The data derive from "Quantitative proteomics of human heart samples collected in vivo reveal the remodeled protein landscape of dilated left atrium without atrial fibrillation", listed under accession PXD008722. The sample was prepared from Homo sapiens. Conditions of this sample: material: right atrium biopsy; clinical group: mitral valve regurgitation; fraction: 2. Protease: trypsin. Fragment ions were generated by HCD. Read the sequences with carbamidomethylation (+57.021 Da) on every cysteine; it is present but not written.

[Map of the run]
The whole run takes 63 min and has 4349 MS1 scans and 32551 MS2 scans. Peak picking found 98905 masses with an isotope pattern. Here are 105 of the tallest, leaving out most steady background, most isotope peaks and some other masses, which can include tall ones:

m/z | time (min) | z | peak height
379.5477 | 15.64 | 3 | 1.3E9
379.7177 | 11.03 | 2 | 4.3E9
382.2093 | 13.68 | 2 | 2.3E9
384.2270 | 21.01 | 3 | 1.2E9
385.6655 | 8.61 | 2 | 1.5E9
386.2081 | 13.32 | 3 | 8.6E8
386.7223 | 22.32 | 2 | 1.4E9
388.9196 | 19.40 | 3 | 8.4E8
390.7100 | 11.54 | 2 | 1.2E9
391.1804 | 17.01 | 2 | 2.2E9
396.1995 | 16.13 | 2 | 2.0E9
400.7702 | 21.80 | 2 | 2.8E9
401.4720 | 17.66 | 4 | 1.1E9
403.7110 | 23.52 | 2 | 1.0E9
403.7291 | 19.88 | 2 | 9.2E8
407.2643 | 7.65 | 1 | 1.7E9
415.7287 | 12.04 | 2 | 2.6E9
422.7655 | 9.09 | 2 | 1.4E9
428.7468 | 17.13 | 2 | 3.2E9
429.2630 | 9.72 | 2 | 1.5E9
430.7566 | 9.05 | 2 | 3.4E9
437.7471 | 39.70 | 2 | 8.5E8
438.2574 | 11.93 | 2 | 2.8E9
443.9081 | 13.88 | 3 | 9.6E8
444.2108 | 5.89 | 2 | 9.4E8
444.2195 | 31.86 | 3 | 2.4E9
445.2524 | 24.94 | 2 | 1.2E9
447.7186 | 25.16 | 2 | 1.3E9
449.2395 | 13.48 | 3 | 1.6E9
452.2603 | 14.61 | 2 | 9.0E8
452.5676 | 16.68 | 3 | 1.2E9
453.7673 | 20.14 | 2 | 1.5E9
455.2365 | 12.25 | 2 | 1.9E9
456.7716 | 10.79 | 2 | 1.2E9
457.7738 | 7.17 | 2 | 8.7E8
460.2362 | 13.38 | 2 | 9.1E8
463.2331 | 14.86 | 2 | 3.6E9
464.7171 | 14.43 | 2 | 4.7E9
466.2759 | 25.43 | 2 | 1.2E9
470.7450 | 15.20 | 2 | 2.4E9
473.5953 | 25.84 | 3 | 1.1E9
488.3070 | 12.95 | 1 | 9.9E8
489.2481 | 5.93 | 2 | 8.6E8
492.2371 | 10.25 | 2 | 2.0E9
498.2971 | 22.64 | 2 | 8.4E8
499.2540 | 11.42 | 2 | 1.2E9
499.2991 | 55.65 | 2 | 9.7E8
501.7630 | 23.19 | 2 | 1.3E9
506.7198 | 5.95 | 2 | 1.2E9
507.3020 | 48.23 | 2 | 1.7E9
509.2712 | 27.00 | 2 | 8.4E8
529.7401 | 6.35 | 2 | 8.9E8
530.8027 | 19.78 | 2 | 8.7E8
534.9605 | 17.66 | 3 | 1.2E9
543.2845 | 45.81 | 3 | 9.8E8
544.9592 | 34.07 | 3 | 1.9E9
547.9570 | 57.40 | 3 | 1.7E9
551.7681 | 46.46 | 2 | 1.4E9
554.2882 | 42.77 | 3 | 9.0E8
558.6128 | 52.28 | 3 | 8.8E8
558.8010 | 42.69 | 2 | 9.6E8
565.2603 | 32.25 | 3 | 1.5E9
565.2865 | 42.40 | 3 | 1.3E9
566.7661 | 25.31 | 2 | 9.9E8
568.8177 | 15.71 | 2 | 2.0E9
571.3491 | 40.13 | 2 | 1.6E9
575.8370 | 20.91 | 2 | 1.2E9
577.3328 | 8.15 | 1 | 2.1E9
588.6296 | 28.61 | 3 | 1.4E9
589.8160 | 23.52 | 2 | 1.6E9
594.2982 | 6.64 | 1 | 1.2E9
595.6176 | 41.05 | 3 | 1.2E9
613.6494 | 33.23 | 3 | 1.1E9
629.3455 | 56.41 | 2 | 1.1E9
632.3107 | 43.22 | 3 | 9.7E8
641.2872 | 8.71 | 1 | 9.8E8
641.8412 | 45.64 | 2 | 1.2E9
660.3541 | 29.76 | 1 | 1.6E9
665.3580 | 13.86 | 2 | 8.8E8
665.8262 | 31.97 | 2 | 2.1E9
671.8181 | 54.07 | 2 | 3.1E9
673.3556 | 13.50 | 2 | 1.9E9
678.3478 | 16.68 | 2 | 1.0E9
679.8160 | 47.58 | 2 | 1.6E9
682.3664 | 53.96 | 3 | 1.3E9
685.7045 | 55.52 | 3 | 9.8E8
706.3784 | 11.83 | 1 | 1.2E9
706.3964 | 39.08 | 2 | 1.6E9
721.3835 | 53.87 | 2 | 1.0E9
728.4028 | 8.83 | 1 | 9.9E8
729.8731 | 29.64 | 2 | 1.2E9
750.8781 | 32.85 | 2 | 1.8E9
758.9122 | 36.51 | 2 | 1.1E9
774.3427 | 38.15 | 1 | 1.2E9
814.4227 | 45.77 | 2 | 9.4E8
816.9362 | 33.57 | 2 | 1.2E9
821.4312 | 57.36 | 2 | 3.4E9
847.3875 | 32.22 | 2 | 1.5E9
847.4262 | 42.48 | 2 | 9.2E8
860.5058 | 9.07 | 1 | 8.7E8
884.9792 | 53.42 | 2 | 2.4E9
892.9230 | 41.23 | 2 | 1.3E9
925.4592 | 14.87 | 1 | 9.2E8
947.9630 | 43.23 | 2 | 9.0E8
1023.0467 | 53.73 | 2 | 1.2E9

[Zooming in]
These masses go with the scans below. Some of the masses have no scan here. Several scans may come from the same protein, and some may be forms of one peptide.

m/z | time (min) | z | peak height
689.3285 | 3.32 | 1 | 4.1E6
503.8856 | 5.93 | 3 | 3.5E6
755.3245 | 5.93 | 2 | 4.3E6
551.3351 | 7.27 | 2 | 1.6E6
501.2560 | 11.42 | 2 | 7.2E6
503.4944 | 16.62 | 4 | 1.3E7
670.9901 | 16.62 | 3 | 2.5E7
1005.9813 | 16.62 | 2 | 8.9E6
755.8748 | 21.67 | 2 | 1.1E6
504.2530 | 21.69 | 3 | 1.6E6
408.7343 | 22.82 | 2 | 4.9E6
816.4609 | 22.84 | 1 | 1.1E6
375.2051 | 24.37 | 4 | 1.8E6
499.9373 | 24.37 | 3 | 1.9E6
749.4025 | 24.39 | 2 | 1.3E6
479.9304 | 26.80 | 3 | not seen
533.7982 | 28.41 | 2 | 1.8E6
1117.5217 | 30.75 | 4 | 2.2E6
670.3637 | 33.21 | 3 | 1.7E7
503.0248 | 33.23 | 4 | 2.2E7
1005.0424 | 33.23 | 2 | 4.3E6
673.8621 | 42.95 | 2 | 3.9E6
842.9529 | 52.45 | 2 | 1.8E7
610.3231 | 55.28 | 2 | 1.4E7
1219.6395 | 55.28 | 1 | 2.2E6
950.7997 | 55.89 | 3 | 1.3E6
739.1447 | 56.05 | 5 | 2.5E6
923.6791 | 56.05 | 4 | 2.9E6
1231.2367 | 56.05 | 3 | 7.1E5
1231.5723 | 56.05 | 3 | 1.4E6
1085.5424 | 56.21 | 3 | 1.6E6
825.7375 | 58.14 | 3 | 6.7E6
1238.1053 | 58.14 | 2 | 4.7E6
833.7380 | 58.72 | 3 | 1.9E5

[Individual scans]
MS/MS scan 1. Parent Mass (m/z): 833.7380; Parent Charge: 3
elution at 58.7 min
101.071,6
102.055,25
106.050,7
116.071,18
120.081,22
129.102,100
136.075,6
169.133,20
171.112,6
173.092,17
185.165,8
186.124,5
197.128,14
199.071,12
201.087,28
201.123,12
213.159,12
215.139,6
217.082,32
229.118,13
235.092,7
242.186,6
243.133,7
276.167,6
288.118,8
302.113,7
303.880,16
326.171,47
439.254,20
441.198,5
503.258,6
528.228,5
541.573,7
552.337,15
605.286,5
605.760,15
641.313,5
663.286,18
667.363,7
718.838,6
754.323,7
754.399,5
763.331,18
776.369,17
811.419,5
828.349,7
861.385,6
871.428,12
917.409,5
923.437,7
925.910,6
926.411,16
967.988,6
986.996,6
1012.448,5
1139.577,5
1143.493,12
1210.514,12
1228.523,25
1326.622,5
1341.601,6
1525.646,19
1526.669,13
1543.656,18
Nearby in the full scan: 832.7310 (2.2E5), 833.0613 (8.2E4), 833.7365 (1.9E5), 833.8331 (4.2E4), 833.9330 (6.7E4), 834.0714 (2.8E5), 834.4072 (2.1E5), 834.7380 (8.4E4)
Candidate sequences: {"S(fo)WVPHTFESELSDPVELLVAES": 0.35, "anything else": 0.65}
Protein: Alpha-1B-glycoprotein (A1BG, P04217), if the peptide is right
Labelled peaks:
106.05: y1
235.09: y2
302.11: b2
1012.45: b8
1228.52: b10
1341.60: b11
1543.66: b13
217.08: y2-H2O
288.12: y3-H2O
1210.51: b10-H2O
605.76: b10-H2O^2+
1525.65: b13-H2O
763.33: b13-H2O^2+
861.39: b15-H2O^2+
925.91: b16-H2O^2+
326.17: int. PVE
439.25: int. PVEL
441.20: int. DPVE
552.34: int. PVELL
102.06: E immonium
120.08: F immonium

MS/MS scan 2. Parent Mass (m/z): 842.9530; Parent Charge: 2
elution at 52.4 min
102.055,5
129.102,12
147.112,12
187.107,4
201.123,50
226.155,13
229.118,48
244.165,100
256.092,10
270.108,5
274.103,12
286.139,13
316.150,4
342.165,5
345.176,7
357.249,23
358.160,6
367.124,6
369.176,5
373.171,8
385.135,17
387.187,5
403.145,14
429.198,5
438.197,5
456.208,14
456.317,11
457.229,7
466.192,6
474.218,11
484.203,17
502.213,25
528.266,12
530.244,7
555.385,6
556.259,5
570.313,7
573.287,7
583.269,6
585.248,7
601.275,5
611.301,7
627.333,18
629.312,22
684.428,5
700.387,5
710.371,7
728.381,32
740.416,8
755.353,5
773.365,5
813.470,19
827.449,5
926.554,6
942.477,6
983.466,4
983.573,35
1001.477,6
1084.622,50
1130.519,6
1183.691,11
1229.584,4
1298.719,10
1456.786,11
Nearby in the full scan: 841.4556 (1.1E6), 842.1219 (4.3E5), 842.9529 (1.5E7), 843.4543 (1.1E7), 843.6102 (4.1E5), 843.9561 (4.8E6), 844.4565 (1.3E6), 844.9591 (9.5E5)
Candidate sequences: {"VEGTDVTGIEEVVIPK": 0.99}
Protein: Small ribosomal subunit protein mS39 (PTCD3, Q96EY7)
Labelled peaks:
147.11: y1
244.17: y2
357.25: y3
456.32: y4
555.39: y5
684.43: y6
813.47: y7
926.55: y8
983.57: y9
1084.62: y10
1183.69: y11
1298.72: y12
700.39: y13^2+
1456.79: y14
229.12: b2
286.14: b3
387.19: b4
502.21: b5
1001.48: b10
1130.52: b11
1229.58: b12
129.10: y1-H2O
226.16: y2-H2O
369.18: b4-H2O
484.20: b5-H2O
583.27: b6-H2O
983.47: b10-H2O
201.12: a2
474.22: a5
256.09: int. GTD-H2O
274.10: int. GTD
316.15: int. TDV
358.16: int. EEV
373.17: int. GTDV
403.15: int. EGTD
429.20: int. GIEE
457.23: int. EEVV
102.06: E immonium

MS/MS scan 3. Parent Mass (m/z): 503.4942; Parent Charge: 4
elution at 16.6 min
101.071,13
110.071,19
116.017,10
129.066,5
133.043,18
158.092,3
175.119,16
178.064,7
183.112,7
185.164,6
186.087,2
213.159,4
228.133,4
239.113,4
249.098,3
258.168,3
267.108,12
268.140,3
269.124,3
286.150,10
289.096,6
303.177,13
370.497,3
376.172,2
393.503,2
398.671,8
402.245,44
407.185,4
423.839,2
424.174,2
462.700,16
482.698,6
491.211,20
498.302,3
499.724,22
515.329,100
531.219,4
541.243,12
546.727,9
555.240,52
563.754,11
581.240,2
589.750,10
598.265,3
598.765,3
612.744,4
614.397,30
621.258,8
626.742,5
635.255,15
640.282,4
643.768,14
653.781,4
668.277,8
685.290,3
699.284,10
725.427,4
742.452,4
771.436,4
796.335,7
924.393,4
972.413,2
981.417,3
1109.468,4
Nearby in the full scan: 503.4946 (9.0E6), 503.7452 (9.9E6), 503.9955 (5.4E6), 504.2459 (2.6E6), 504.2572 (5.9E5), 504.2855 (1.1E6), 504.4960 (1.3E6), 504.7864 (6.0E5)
Candidate sequences: {"HETYHQQGQCQVLVQR": 0.99}
Protein: Telethonin (TCAP, O15273)
Labelled peaks:
175.12: y1
303.18: y2
402.25: y3
515.33: y4
258.17: y4^2+
614.40: y5
742.45: y6
267.11: b2
531.22: b4
668.28: b5
796.34: b6
398.67: b6^2+
924.39: b7
462.70: b7^2+
981.42: b8
491.21: b8^2+
1109.47: b9
555.24: b9^2+
370.50: b9^3+
635.26: b10^2+
423.84: b10^3+
699.28: b11^2+
158.09: y1-NH3
286.15: y2-NH3
498.30: y4-NH3
725.43: y6-NH3
249.10: b2-H2O
482.70: b8-NH3^2+
546.73: b9-NH3^2+
626.74: b10-NH3^2+
239.11: a2
640.28: a5
185.16: int. VL-CO
186.09: int. QG
213.16: int. VL
228.13: int. QV
289.10: int. QC
101.07: Q immonium
110.07: H immonium
133.04: C(cam) immonium
424.17: b10^3+ iso1

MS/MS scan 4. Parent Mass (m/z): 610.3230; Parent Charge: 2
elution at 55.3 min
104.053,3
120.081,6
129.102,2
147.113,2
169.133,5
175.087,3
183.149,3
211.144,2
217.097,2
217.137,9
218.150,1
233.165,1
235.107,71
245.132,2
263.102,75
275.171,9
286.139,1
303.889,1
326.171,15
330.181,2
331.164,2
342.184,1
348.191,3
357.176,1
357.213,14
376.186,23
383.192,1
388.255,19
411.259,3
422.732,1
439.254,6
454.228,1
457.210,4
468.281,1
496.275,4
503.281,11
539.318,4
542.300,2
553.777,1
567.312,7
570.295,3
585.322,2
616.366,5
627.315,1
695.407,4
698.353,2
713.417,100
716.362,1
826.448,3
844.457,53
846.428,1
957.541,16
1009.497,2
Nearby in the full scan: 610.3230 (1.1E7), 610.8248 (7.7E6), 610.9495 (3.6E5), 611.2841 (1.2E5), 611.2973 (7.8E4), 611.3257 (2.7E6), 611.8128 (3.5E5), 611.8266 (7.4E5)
Candidate sequences: {"DFIMPLDLGAK": 0.99}
Protein: D-2-hydroxyglutarate dehydrogenase, mitochondrial (D2HGDH, Q8N465)
Labelled peaks:
147.11: y1
218.15: y2
275.17: y3
388.26: y4
503.28: y5
616.37: y6
713.42: y7
357.21: y7^2+
844.46: y8
422.73: y8^2+
957.54: y9
263.10: b2
376.19: b3
129.10: y1-H2O
695.41: y7-H2O
826.45: y8-H2O
235.11: a2
348.19: a3
183.15: int. PL-CO
211.14: int. PL
217.14: int. IM-CO
245.13: int. IM
286.14: int. DLG
326.17: int. PLD
342.18: int. IMP
357.18: int. DLGA
439.25: int. PLDL
457.21: int. MPLD
496.28: int. PLDLG
567.31: int. PLDLGA
104.05: M immonium
120.08: F immonium

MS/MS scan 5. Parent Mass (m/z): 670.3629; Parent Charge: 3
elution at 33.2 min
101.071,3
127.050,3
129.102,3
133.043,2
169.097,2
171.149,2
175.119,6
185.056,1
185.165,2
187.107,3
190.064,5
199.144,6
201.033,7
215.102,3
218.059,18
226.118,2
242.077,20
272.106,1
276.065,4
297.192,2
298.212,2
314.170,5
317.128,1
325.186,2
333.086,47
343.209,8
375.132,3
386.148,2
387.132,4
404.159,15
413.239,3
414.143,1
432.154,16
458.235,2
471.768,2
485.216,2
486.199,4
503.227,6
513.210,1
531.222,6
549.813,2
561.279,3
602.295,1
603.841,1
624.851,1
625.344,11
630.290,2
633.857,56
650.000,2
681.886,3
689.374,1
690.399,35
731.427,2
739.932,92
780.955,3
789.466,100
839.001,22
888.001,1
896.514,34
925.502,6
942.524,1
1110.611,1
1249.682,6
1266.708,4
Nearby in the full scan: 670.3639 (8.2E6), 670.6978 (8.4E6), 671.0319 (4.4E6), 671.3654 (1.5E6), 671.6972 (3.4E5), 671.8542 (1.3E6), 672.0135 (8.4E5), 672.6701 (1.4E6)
Candidate sequences: {"GCDVVVIPAGVPRKPGMTR": 0.99}
Protein: Malate dehydrogenase, mitochondrial (MDH2, P40926)
Labelled peaks:
175.12: y1
561.28: y5
689.37: y6
942.52: y8
471.77: y8^2+
549.81: y10^2+
1266.71: y12
633.86: y12^2+
690.40: y13^2+
739.93: y14^2+
789.47: y15^2+
839.00: y16^2+
896.51: y17^2+
218.06: b2
333.09: b3
432.15: b4
531.22: b5
630.29: b6
925.50: y8-NH3
1249.68: y12-NH3
624.85: y12-H2O^2+
625.34: y12-NH3^2+
681.89: y13-NH3^2+
731.43: y14-NH3^2+
780.96: y15-NH3^2+
888.00: y17-NH3^2+
414.14: b4-H2O
513.21: b5-H2O
190.06: a2
404.16: a4
503.23: a5
602.30: a6
169.10: int. PA
171.15: int. VV-CO
187.11: int. DV-CO
199.14: int. VV
215.10: int. DV
226.12: int. PAG
276.07: int. CD
298.21: int. VVV
314.17: int. DVV
325.19: int. PAGV
375.13: int. CDV
413.24: int. DVVV
133.04: C(cam) immonium

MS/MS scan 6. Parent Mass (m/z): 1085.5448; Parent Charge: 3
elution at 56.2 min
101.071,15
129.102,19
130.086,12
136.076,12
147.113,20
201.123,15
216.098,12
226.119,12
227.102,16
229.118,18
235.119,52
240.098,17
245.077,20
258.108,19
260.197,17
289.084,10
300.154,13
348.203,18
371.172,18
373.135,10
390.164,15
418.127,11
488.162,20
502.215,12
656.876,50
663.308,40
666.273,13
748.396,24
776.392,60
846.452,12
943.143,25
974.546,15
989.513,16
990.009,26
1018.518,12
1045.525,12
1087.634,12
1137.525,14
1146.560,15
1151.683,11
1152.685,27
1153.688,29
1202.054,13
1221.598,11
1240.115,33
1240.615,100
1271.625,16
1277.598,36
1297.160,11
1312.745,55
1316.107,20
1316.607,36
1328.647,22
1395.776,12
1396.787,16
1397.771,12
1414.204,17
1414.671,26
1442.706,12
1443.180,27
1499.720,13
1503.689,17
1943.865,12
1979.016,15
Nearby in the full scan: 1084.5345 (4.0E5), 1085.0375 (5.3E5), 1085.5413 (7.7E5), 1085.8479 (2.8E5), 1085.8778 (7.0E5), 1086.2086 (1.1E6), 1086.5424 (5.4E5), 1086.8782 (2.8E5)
Candidate sequences: {"DIAEPHIPCLMPEYFEPQIKDISEAALK": 0.90}
Protein: Small ribosomal subunit protein mS39 (PTCD3, Q96EY7)
Labelled peaks:
147.11: y1
260.20: y2
846.45: y8
974.55: y9
1087.63: y10
1312.75: y12
656.88: y12^2+
989.51: y17^2+
1240.12: y21^2+
229.12: b2
300.15: b3
663.31: b6
776.39: b7
1146.56: b10
1277.60: b11
1503.69: b13
129.10: y1-H2O
130.09: y1-NH3
201.12: a2
748.40: a7
348.20: int. PHI
371.17: int. IPC
390.16: int. PEY
502.22: int. PCLM
666.27: int. PEYFE
101.07: Q immonium
136.08: Y immonium
990.01: y17^2+ iso1

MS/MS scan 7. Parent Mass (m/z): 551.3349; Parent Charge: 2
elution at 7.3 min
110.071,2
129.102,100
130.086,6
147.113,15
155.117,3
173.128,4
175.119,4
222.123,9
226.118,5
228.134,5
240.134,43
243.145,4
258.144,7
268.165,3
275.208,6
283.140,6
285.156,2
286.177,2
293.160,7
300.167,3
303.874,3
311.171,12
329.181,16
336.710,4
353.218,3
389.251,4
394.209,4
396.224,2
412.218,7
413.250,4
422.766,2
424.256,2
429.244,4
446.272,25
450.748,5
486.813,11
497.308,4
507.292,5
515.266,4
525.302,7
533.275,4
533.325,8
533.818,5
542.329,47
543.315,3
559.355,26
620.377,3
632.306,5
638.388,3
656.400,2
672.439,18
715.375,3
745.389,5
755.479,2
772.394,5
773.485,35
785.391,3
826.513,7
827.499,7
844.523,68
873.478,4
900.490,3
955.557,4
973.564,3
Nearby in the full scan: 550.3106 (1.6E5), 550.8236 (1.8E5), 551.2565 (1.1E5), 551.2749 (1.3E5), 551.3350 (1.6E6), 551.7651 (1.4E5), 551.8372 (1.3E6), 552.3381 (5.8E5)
Candidate sequences: {"EKATLLGNKK": 0.99}
Protein: FYVE and coiled-coil domain-containing protein 1 (FYCO1, Q9BQS8)
Labelled peaks:
147.11: y1
275.21: y2
389.25: y3
446.27: y4
559.36: y5
672.44: y6
773.49: y7
844.52: y8
422.77: y8^2+
486.81: y9^2+
258.14: b2
329.18: b3
543.32: b5
656.40: b6
955.56: b9
129.10: y1-H2O
130.09: y1-NH3
429.24: y4-NH3
755.48: y7-H2O
826.51: y8-H2O
827.50: y8-NH3
240.13: b2-H2O
311.17: b3-H2O
412.22: b4-H2O
525.30: b5-H2O
638.39: b6-H2O
542.33: precursor-H2O^2+
243.15: int. NK
268.17: int. ATL-H2O
285.16: int. LGN
286.18: int. ATL
300.17: int. GNK
413.25: int. LGNK

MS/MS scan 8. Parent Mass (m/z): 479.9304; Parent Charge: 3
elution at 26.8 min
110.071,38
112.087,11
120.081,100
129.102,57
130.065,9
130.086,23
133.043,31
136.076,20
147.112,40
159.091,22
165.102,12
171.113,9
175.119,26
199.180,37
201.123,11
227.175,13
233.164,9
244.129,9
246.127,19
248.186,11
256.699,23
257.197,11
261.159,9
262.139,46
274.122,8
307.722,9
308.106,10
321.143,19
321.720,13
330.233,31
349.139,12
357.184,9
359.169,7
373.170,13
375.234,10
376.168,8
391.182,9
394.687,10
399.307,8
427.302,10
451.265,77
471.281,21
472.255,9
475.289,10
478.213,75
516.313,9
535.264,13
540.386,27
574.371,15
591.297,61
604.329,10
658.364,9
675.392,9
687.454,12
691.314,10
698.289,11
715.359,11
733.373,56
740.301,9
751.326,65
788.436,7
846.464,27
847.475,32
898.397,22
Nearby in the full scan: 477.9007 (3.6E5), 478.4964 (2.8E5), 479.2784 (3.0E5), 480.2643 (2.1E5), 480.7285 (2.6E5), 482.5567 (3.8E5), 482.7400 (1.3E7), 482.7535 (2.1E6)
Candidate sequences: {"KKAVLFCLSEDK": 0.99}
Protein: Cofilin-1 (CFL1, P23528)
Labelled peaks:
147.11: y1
262.14: y2
391.18: y3
478.21: y4
591.30: y5
751.33: y6
376.17: y6^2+
898.40: y7
257.20: b2
129.10: b2^2+
427.30: b4
540.39: b5
687.45: b6
130.09: y1-NH3
244.13: y2-H2O
373.17: y3-H2O
399.31: a4
171.11: int. AV
201.12: int. LS
233.16: int. LF-CO
246.13: int. CL-CO
261.16: int. LF
274.12: int. CL
308.11: int. FC
120.08: F immonium
133.04: C(cam) immonium

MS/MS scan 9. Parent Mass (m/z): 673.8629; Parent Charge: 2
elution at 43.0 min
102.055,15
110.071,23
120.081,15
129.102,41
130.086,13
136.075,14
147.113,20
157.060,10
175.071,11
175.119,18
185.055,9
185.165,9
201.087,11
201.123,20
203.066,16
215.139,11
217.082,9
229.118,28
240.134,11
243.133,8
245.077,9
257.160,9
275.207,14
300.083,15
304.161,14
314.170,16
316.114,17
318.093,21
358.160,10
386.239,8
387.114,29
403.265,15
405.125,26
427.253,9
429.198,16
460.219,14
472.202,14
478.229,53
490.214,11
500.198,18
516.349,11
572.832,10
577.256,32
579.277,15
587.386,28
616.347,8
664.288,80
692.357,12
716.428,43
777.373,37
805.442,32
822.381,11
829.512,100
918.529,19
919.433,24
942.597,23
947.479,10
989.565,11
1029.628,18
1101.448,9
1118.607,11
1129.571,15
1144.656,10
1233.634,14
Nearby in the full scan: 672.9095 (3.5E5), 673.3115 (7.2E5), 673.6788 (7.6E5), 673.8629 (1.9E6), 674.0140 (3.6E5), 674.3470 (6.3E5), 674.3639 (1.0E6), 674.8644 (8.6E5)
Candidate sequences: {"N(deam)SDSILEAIQKK": 0.99}
Protein: NADH dehydrogenase [ubiquinone] flavoprotein 2, mitochondrial (NDUFV2, P19404)
Labelled peaks:
147.11: y1
275.21: y2
403.27: y3
516.35: y4
587.39: y5
716.43: y6
829.51: y7
942.60: y8
1029.63: y9
1144.66: y10
572.83: y10^2+
616.35: y11^2+
203.07: b2
318.09: b3
405.13: b4
129.10: y1-H2O
130.09: y1-NH3
386.24: y3-NH3
185.06: b2-H2O
300.08: b3-H2O
387.11: b4-H2O
500.20: b5-H2O
175.07: a2
314.17: int. LEA
427.25: int. ILEA
102.06: E immonium

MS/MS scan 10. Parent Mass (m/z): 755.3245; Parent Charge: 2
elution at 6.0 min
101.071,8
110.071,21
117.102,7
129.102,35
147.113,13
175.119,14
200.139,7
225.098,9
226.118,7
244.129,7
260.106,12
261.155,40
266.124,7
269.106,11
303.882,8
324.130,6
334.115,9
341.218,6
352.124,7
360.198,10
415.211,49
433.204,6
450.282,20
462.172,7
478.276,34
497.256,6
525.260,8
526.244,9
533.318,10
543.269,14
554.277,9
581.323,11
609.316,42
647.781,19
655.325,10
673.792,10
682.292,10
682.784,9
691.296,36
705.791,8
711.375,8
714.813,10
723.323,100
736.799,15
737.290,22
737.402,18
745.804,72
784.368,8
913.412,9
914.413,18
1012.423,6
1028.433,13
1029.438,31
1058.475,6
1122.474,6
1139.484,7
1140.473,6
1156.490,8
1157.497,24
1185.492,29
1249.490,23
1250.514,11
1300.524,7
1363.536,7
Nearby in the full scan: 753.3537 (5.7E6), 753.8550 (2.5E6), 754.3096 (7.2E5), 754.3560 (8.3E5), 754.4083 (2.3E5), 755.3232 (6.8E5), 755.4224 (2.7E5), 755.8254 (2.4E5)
Candidate sequences: {"VCQGEREM(ox)AGDNK": 0.90}
Protein: Stress-70 protein, mitochondrial (HSPA9, P38646)
Labelled peaks:
147.11: y1
261.16: y2
433.20: y4
1122.47: y10
705.79: y12^2+
260.11: b2
1249.49: b11
1363.54: b12
129.10: y1-H2O
244.13: y2-NH3
673.79: y12-CH4SO^2+
1185.49: b11-CH4SO
723.32: precursor-CH4SO^2+
101.07: Q immonium

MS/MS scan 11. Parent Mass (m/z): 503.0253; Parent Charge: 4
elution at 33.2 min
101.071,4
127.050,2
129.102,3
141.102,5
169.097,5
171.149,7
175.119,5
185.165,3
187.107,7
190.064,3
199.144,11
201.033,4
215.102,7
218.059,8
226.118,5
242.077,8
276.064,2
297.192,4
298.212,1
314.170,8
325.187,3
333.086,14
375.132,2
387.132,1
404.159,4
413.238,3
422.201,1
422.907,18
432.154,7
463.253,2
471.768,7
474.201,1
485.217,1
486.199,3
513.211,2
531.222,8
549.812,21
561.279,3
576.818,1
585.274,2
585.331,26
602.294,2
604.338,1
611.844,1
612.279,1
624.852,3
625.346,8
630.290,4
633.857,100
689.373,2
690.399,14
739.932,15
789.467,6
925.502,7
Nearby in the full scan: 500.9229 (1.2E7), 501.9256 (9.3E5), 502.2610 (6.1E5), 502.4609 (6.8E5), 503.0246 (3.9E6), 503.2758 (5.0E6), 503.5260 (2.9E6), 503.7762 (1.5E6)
Same neutral mass as scan 5, in a different charge state and at about the same time. Shared peaks include scan 5's y5, y6, y8^2+, y10^2+, y12^2+, y13^2+, y14^2+ and y15^2+.
Candidate sequences: {"GCDVVVIPAGVPRKPGMTR": 0.99}
Protein: Malate dehydrogenase, mitochondrial (MDH2, P40926)
Labelled peaks:
175.12: y1
561.28: y5
689.37: y6
471.77: y8^2+
549.81: y10^2+
585.33: y11^2+
633.86: y12^2+
422.91: y12^3+
690.40: y13^2+
739.93: y14^2+
789.47: y15^2+
218.06: b2
333.09: b3
432.15: b4
531.22: b5
630.29: b6
925.50: y8-NH3
463.25: y8-NH3^2+
576.82: y11-NH3^2+
624.85: y12-H2O^2+
625.35: y12-NH3^2+
513.21: b5-H2O
612.28: b6-H2O
190.06: a2
404.16: a4
602.29: a6
141.10: int. PA-CO
169.10: int. PA
171.15: int. VV-CO
187.11: int. DV-CO
199.14: int. VV
215.10: int. DV
226.12: int. PAG
276.06: int. CD
298.21: int. VVV
314.17: int. DVV
325.19: int. PAGV
375.13: int. CDV
413.24: int. DVVV
474.20: int. CDVV

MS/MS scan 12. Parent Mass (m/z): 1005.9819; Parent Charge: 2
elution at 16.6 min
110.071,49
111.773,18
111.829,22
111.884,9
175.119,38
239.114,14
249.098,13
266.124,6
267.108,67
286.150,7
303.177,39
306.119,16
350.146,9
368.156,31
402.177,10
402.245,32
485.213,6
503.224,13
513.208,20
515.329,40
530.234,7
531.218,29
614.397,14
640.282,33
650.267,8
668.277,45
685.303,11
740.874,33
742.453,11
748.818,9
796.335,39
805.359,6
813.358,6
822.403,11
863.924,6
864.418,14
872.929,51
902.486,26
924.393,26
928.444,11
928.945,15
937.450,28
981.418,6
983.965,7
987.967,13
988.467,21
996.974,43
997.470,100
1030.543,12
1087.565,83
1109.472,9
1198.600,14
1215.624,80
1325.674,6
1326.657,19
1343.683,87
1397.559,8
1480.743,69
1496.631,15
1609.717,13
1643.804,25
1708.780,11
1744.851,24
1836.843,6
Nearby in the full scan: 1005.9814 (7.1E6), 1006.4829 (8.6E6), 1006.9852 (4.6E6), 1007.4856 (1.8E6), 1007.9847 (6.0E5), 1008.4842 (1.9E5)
Same neutral mass as scan 3, at another charge and at about the same time. Recurring here: that scan's b8, b9, y1, y2, y3, y4, y5 and y6.
Candidate sequences: {"HETYHQQGQCQVLVQR": 0.99}
Protein: Telethonin (TCAP, O15273)
Labelled peaks:
175.12: y1
303.18: y2
402.25: y3
515.33: y4
614.40: y5
742.45: y6
902.49: y7
1030.54: y8
1087.57: y9
1215.62: y10
1343.68: y11
1480.74: y12
740.87: y12^2+
1643.80: y13
822.40: y13^2+
1744.85: y14
872.93: y14^2+
937.45: y15^2+
267.11: b2
368.16: b3
531.22: b4
668.28: b5
796.34: b6
924.39: b7
981.42: b8
1109.47: b9
1397.56: b11
1496.63: b12
748.82: b12^2+
1609.72: b13
805.36: b13^2+
1708.78: b14
1836.84: b15
286.15: y2-NH3
1198.60: y10-NH3
1326.66: y11-NH3
863.92: y14-H2O^2+
864.42: y14-NH3^2+
928.44: y15-H2O^2+
928.95: y15-NH3^2+
249.10: b2-H2O
350.15: b3-H2O
513.21: b4-H2O
650.27: b5-H2O
239.11: a2
503.22: a4
640.28: a5
996.97: precursor-H2O^2+
997.47: precursor-NH3^2+
266.12: int. HQ
402.18: int. TYH
530.23: int. TYHQ
110.07: H immonium

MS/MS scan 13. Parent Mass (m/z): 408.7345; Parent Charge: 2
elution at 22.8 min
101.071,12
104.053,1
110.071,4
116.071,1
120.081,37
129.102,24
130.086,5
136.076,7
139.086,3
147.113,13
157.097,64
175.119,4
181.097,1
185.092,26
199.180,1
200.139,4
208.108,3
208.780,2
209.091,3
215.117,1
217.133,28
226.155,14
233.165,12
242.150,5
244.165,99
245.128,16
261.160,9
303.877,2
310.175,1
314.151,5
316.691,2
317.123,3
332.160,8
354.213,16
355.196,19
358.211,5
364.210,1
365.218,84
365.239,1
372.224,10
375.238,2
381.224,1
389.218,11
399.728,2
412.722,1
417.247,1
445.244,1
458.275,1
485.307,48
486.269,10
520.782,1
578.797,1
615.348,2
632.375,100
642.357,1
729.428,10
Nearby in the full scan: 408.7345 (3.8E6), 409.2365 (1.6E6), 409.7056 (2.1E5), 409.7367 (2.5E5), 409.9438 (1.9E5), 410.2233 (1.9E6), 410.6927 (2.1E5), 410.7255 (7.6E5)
Candidate sequences: {"SPFLQPK": 0.99}
Protein: FYVE and coiled-coil domain-containing protein 1 (FYCO1, Q9BQS8)
Labelled peaks:
147.11: y1
244.17: y2
372.22: y3
485.31: y4
632.38: y5
316.69: y5^2+
729.43: y6
365.22: y6^2+
185.09: b2
332.16: b3
445.24: b4
129.10: y1-H2O
130.09: y1-NH3
226.16: y2-H2O
354.21: y3-H2O
355.20: y3-NH3
615.35: y5-NH3
314.15: b3-H2O
157.10: a2
417.25: a4
399.73: precursor-H2O^2+
217.13: int. PF-CO
233.17: int. FL-CO
242.15: int. LQ
245.13: int. PF
261.16: int. FL
358.21: int. PFL
389.22: int. FLQ
486.27: int. PFLQ
101.07: Q immonium
120.08: F immonium

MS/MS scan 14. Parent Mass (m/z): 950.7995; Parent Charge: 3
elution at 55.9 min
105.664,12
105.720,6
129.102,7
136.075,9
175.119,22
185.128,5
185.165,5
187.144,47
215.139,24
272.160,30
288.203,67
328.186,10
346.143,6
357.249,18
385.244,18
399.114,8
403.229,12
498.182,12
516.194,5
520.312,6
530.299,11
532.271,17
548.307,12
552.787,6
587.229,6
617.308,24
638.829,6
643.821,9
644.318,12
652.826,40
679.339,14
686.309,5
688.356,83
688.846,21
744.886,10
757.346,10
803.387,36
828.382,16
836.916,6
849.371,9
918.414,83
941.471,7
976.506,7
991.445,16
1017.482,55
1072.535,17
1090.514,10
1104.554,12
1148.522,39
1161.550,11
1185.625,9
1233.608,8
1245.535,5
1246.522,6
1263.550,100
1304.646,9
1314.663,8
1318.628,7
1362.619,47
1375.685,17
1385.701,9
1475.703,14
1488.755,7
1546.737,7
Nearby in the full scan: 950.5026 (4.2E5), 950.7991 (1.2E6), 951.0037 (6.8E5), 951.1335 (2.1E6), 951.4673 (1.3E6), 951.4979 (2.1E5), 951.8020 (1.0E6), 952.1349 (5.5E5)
Candidate sequences: {"TLGLYGKDQQEAALVDMVN(deam)DGVEDLR": 0.99}
Protein: Glutathione S-transferase P (GSTP1, P09211)
Labelled peaks:
175.12: y1
288.20: y2
403.23: y3
532.27: y4
688.36: y6
803.39: y7
918.41: y8
1017.48: y9
1148.52: y10
1263.55: y11
1362.62: y12
1475.70: y13
1546.74: y14
1318.63: y24^2+
215.14: b2
272.16: b3
385.24: b4
548.31: b5
976.51: b9
552.79: b10^2+
1233.61: b11
617.31: b11^2+
1304.65: b12
652.83: b12^2+
1375.69: b13
1488.76: b14
744.89: b14^2+
1245.54: y11-H2O
1246.52: y11-NH3
530.30: b5-H2O
643.82: b12-H2O^2+
644.32: b12-NH3^2+
679.34: b13-H2O^2+
187.14: a2
357.25: a4
520.31: a5
185.13: int. AL
328.19: int. LVD
346.14: int. VDM
136.08: Y immonium

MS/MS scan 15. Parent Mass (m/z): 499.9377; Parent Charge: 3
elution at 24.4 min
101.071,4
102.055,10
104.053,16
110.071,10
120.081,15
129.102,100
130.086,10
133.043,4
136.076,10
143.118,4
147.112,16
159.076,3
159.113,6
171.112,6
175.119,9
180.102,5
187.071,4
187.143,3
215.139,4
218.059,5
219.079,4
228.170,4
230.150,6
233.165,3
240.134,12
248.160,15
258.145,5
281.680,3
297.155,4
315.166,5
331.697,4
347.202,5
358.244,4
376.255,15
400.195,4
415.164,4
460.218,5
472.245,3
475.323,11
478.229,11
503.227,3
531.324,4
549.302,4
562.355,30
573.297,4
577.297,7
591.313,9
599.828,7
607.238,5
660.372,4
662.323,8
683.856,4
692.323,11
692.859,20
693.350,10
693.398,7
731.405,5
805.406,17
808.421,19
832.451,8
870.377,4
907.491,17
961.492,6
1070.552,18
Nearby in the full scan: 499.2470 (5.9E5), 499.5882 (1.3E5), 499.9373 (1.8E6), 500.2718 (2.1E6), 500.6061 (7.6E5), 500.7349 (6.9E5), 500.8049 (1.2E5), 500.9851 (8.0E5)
Candidate sequences: {"IGEKYVDMSVKTK": 0.99}
Protein: ATP synthase peripheral stalk subunit OSCP, mitochondrial (ATP5PO, P48047)
Labelled peaks:
147.11: y1
248.16: y2
376.26: y3
475.32: y4
562.36: y5
281.68: y5^2+
693.40: y6
347.20: y6^2+
808.42: y7
907.49: y8
1070.55: y9
599.83: y10^2+
692.86: y12^2+
171.11: b2
591.31: b5
805.41: b7
129.10: y1-H2O
130.09: y1-NH3
230.15: y2-H2O
358.24: y3-H2O
683.86: y12-H2O^2+
573.30: b5-H2O
460.22: b8-NH3^2+
143.12: a2
159.08: int. GE-CO
187.07: int. GE
219.08: int. MS
228.17: int. VK
240.13: int. EK-H2O
258.15: int. EK
297.16: int. GEK-H2O
315.17: int. GEK
478.23: int. GEKY
102.06: E immonium
104.05: M immonium
136.08: Y immonium

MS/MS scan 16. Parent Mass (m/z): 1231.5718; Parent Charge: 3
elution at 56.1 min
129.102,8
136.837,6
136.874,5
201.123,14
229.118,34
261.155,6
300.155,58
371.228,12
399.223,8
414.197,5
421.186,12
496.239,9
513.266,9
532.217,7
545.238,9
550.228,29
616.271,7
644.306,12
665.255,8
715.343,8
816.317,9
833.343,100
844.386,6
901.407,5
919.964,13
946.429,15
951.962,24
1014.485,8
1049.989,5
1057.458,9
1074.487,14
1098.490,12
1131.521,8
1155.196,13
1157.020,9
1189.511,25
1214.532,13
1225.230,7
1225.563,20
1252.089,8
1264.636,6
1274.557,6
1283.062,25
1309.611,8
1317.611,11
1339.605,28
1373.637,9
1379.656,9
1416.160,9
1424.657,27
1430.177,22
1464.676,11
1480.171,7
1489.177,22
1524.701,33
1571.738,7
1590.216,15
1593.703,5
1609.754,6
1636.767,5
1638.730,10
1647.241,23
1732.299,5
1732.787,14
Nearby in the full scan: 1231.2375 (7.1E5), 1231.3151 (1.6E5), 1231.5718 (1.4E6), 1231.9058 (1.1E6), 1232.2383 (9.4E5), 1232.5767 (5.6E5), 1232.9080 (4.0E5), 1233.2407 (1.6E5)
Candidate sequences: {"VEAVNMAEGIIHDTETKMEEFKDQLPADECNK with an M+1 precursor": 0.99}
Protein: Stress-70 protein, mitochondrial (HSPA9, P38646)
Labelled peaks:
261.16: y2
421.19: y3
550.23: y4
665.26: y5
833.34: y7
946.43: y8
1074.49: y9
1189.51: y10
1317.61: y11
1464.68: y12
1157.02: y19^2+
1214.53: y20^2+
1283.06: y21^2+
1339.61: y22^2+
1424.66: y24^2+
1489.18: y25^2+
1524.70: y26^2+
1590.22: y27^2+
1647.24: y28^2+
1131.52: y29^3+
1732.30: y30^2+
1155.20: y30^3+
229.12: b2
300.16: b3
399.22: b4
513.27: b5
644.31: b6
715.34: b7
844.39: b8
901.41: b9
1014.49: b10
1264.64: b12
1379.66: b13
1609.75: b15
1049.99: b19^2+
1252.09: b22^2+
1309.61: b23^2+
1373.64: b24^2+
1430.18: b25^2+
1571.74: b28^2+
129.10: y1-H2O
532.22: y4-H2O
816.32: y7-NH3
1057.46: y9-NH3
1274.56: y21-NH3^2+
1480.17: y25-H2O^2+
1638.73: y28-NH3^2+
496.24: b5-NH3
201.12: a2
371.23: a4
1225.23: precursor-H2O^3+
1225.56: precursor-NH3^3+
414.20: int. EAVN
1732.79: y30^2+ iso1

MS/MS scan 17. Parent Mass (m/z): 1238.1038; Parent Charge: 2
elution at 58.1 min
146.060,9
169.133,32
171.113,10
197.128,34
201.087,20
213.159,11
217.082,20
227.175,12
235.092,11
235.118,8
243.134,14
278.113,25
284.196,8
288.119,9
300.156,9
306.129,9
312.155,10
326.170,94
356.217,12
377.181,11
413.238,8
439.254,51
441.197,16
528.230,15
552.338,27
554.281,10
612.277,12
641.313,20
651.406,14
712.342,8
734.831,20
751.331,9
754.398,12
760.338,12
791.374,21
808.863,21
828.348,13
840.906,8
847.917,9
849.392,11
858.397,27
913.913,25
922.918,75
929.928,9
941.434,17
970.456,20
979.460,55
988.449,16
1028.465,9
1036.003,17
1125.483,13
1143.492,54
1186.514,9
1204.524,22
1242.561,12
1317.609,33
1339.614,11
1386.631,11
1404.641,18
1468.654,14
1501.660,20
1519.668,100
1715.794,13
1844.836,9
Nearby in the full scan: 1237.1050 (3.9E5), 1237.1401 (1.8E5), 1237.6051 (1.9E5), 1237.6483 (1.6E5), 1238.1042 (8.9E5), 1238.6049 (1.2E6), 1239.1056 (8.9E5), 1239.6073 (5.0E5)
Candidate sequences: {"SW(kyn)VPHTFESELSDPVELLVAES": 0.90}
Protein: Alpha-1B-glycoprotein (A1BG, P04217)
Labelled peaks:
235.09: y2
306.13: y3
278.11: b2
377.18: b3
712.34: b6
988.45: b8
1204.52: b10
1317.61: b11
1404.64: b12
1519.67: b13
760.34: b13^2+
808.86: b14^2+
1715.79: b15
858.40: b15^2+
1844.84: b16
922.92: b16^2+
979.46: b17^2+
1036.00: b18^2+
217.08: y2-H2O
288.12: y3-H2O
1186.51: b10-H2O
1386.63: b12-H2O
1501.66: b13-H2O
751.33: b13-H2O^2+
849.39: b15-H2O^2+
913.91: b16-H2O^2+
169.13: int. VP-CO
171.11: int. VA
197.13: int. VP
201.09: int. AE
213.16: int. LV
227.18: int. LL
235.12: int. PH
243.13: int. EL
284.20: int. LVA
300.16: int. VAE
312.16: int. DPV
326.17: int. PVE
356.22: int. ELL
413.24: int. LVAE
439.25: int. PVEL
441.20: int. DPVE
552.34: int. PVELL
612.28: int. PHTFE
651.41: int. PVELLV

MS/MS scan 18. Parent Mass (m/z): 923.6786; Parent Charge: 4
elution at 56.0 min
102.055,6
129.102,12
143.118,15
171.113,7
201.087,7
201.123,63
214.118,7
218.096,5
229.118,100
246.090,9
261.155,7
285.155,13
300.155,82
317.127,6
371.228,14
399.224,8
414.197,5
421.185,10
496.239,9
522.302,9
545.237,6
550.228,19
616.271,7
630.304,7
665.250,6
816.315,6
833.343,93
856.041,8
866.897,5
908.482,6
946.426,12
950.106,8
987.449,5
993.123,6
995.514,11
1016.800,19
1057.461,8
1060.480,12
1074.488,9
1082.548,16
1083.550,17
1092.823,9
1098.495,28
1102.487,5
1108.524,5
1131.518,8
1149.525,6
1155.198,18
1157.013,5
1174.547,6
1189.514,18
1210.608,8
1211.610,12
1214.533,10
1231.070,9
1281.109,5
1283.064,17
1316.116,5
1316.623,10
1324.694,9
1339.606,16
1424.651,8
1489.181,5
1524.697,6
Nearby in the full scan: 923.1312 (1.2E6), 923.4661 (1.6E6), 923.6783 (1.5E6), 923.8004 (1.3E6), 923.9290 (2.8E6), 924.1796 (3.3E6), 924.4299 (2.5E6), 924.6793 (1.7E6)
Candidate sequences: {"VEAVNMAEGIIHDTETKMEEFKDQLPADECNK": 0.99}
Protein: Stress-70 protein, mitochondrial (HSPA9, P38646)
Labelled peaks:
261.16: y2
421.19: y3
550.23: y4
665.25: y5
833.34: y7
946.43: y8
1074.49: y9
1189.51: y10
1157.01: y19^2+
1214.53: y20^2+
1283.06: y21^2+
1339.61: y22^2+
1424.65: y24^2+
950.11: y24^3+
1489.18: y25^2+
993.12: y25^3+
1524.70: y26^2+
1016.80: y26^3+
1060.48: y27^3+
1098.50: y28^3+
1131.52: y29^3+
1155.20: y30^3+
229.12: b2
300.16: b3
399.22: b4
129.10: y1-H2O
816.32: y7-NH3
1057.46: y9-NH3
496.24: b5-NH3
201.12: a2
371.23: a4
143.12: int. AV-CO
171.11: int. AV
201.09: int. EA
214.12: int. VN
218.10: int. NM-CO
246.09: int. NM
285.16: int. AVN
317.13: int. NMA
414.20: int. EAVN
102.06: E immonium

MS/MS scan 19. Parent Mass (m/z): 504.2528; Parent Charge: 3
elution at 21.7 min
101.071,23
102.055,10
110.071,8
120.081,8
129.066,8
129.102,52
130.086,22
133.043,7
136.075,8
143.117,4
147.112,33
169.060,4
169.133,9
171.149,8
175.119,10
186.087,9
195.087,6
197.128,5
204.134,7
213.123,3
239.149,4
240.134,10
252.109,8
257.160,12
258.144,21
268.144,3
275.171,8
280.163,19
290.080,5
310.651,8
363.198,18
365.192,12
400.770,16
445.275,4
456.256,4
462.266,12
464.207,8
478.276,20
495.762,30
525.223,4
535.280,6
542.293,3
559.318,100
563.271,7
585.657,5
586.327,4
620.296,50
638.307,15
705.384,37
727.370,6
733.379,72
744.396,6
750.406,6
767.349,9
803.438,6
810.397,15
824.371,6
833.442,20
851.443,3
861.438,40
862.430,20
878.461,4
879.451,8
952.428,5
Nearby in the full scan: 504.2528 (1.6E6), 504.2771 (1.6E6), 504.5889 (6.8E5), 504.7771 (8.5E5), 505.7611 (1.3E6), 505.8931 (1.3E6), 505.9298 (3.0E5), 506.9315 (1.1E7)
Candidate sequences: {"GHGLICEGQPVTSR": 0.99}
Protein: FGGY carbohydrate kinase domain-containing protein (FGGY, Q96C11)
Labelled peaks:
175.12: y1
363.20: y3
462.27: y4
559.32: y5
280.16: y5^2+
744.40: y7
727.37: y13^2+
195.09: b2
252.11: b3
365.19: b4
478.28: b5
638.31: b6
767.35: b7
824.37: b8
952.43: b9
542.29: y5-NH3
620.30: b6-H2O
310.65: b6-H2O^2+
101.07: Q immonium
102.06: E immonium
110.07: H immonium
133.04: C(cam) immonium

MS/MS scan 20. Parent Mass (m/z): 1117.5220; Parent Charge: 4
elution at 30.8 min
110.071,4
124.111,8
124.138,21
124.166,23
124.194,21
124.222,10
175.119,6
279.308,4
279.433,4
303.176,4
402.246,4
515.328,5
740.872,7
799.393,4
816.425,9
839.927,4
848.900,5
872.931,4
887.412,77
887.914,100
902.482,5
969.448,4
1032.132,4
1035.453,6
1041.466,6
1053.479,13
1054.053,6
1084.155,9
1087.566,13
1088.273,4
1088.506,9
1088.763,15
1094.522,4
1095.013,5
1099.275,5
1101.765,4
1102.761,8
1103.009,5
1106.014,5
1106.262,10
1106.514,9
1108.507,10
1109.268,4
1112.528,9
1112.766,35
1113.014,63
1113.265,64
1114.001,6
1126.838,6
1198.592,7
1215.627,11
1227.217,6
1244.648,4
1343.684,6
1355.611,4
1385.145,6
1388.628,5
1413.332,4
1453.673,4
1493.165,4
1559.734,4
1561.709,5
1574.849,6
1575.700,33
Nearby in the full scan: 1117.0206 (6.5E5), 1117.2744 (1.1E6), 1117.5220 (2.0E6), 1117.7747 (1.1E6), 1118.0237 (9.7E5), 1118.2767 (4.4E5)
Candidate sequences: {"DLTLSTRPEEGCSLHEEDTQRHETYHQQGQCQVLVQR with an M+2 precursor": 0.90}
Protein: Telethonin (TCAP, O15273)
Labelled peaks:
175.12: y1
303.18: y2
402.25: y3
515.33: y4
902.48: y7
1087.57: y9
1215.63: y10
1343.68: y11
740.87: y12^2+
872.93: y14^2+
1198.59: y19^2+
799.39: y19^3+
1385.15: y22^2+
1453.67: y23^2+
969.45: y23^3+
1108.51: y27^3+
1559.73: b14
848.90: b15^2+
1035.45: b18^2+
1493.17: b25^2+
1561.71: b26^2+
1041.47: b26^3+
1084.16: b27^3+
1126.84: b28^3+
1112.53: precursor-H2O^4+
1112.77: precursor-NH3^4+
110.07: H immonium
1113.01: precursor-NH3^4+ iso1
1113.27: precursor-NH3^4+ iso2

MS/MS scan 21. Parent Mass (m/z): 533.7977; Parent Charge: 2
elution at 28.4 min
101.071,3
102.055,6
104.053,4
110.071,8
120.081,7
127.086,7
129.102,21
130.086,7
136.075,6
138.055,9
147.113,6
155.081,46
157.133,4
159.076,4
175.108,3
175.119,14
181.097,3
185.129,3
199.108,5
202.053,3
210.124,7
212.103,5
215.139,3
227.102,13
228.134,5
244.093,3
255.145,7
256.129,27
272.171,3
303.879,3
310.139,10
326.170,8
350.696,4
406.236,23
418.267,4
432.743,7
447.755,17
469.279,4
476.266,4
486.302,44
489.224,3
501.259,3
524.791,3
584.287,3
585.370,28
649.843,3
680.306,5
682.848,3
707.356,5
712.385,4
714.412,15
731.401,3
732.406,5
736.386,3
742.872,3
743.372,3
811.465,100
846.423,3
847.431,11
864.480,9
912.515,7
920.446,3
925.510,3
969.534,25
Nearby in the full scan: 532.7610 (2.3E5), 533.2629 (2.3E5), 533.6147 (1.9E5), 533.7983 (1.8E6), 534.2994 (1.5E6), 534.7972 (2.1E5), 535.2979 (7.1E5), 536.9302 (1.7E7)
Candidate sequences: {"PGTPEVPLTR": 0.99}
Protein: D-2-hydroxyglutarate dehydrogenase, mitochondrial (D2HGDH, Q8N465)
Labelled peaks:
175.12: y1
486.30: y4
585.37: y5
714.41: y6
811.47: y7
406.24: y7^2+
912.52: y8
969.53: y9
155.08: b2
256.13: b3
469.28: y4-NH3
447.76: y8-H2O^2+
476.27: y9-H2O^2+
127.09: a2
228.13: a3
524.79: precursor-H2O^2+
159.08: int. GT
181.10: int. TP-H2O
199.11: int. TP
215.14: int. LT
227.10: int. PE
326.17: int. PEV
102.06: E immonium

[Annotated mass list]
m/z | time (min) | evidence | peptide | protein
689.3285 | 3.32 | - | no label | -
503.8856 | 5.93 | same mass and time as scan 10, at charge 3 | VCQGEREM(ox)AGDNK | HSPA9
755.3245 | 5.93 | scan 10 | VCQGEREM(ox)AGDNK | HSPA9
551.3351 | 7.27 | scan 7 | EKATLLGNKK | FYCO1
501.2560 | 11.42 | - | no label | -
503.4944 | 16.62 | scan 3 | HETYHQQGQCQVLVQR | TCAP
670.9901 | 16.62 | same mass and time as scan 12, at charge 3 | HETYHQQGQCQVLVQR | TCAP
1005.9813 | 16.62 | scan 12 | HETYHQQGQCQVLVQR | TCAP
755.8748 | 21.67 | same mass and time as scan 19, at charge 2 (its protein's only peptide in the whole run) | GHGLICEGQPVTSR | FGGY (rests on one peptide)
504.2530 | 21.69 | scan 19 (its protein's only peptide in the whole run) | GHGLICEGQPVTSR | FGGY (rests on one peptide)
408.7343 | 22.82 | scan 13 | SPFLQPK | FYCO1
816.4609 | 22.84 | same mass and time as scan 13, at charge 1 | SPFLQPK | FYCO1
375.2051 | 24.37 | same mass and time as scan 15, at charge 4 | IGEKYVDMSVKTK | ATP5PO
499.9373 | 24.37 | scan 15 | IGEKYVDMSVKTK | ATP5PO
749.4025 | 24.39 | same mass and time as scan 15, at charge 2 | IGEKYVDMSVKTK | ATP5PO
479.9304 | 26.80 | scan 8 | KKAVLFCLSEDK | CFL1
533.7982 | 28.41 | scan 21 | PGTPEVPLTR | D2HGDH
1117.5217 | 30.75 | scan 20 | DLTLSTRPEEGCSLHEEDTQRHETYHQQGQCQVLVQR with an M+2 precursor | TCAP
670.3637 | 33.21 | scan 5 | GCDVVVIPAGVPRKPGMTR | MDH2
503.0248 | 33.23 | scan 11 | GCDVVVIPAGVPRKPGMTR | MDH2
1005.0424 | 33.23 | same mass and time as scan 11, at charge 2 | GCDVVVIPAGVPRKPGMTR | MDH2
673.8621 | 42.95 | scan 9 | N(deam)SDSILEAIQKK | NDUFV2
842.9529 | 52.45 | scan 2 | VEGTDVTGIEEVVIPK | PTCD3
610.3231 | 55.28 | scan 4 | DFIMPLDLGAK | D2HGDH
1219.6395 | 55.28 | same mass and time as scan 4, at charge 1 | DFIMPLDLGAK | D2HGDH
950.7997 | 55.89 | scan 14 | TLGLYGKDQQEAALVDMVN(deam)DGVEDLR | GSTP1
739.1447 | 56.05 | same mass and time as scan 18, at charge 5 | VEAVNMAEGIIHDTETKMEEFKDQLPADECNK | HSPA9
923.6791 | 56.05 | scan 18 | VEAVNMAEGIIHDTETKMEEFKDQLPADECNK | HSPA9
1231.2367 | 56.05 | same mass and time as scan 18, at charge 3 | VEAVNMAEGIIHDTETKMEEFKDQLPADECNK | HSPA9
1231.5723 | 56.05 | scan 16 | VEAVNMAEGIIHDTETKMEEFKDQLPADECNK with an M+1 precursor | HSPA9
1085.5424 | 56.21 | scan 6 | DIAEPHIPCLMPEYFEPQIKDISEAALK | PTCD3
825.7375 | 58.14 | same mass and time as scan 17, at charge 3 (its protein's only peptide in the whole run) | SW(kyn)VPHTFESELSDPVELLVAES | A1BG (rests on one peptide)
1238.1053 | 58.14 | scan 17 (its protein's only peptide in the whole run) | SW(kyn)VPHTFESELSDPVELLVAES | A1BG (rests on one peptide)
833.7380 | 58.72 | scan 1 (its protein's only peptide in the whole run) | S(fo)WVPHTFESELSDPVELLVAES (only a guess) | A1BG, if the peptide is right (rests on one peptide)

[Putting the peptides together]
- Scans 2 and 6: 2 peptides of Small ribosomal subunit protein mS39 (PTCD3, Q96EY7). These scans cover residues 46-61 and 131-158 of its 689 residues.
- Scans 3, 12 and 20: 2 peptides of Telethonin (TCAP, O15273). These scans cover residues 27-63 of its 167 residues.
- Scans 4 and 21: 2 peptides of D-2-hydroxyglutarate dehydrogenase, mitochondrial (D2HGDH, Q8N465). These scans cover residues 40-49 and 185-195 of its 521 residues.
- Scans 7 and 13: 2 peptides of FYVE and coiled-coil domain-containing protein 1 (FYCO1, Q9BQS8). These scans cover residues 59-68 and 139-145 of its 1478 residues.
- Scans 10, 16 and 18: 2 peptides of Stress-70 protein, mitochondrial (HSPA9, P38646). These scans cover residues 486-498 and 579-610 of its 679 residues.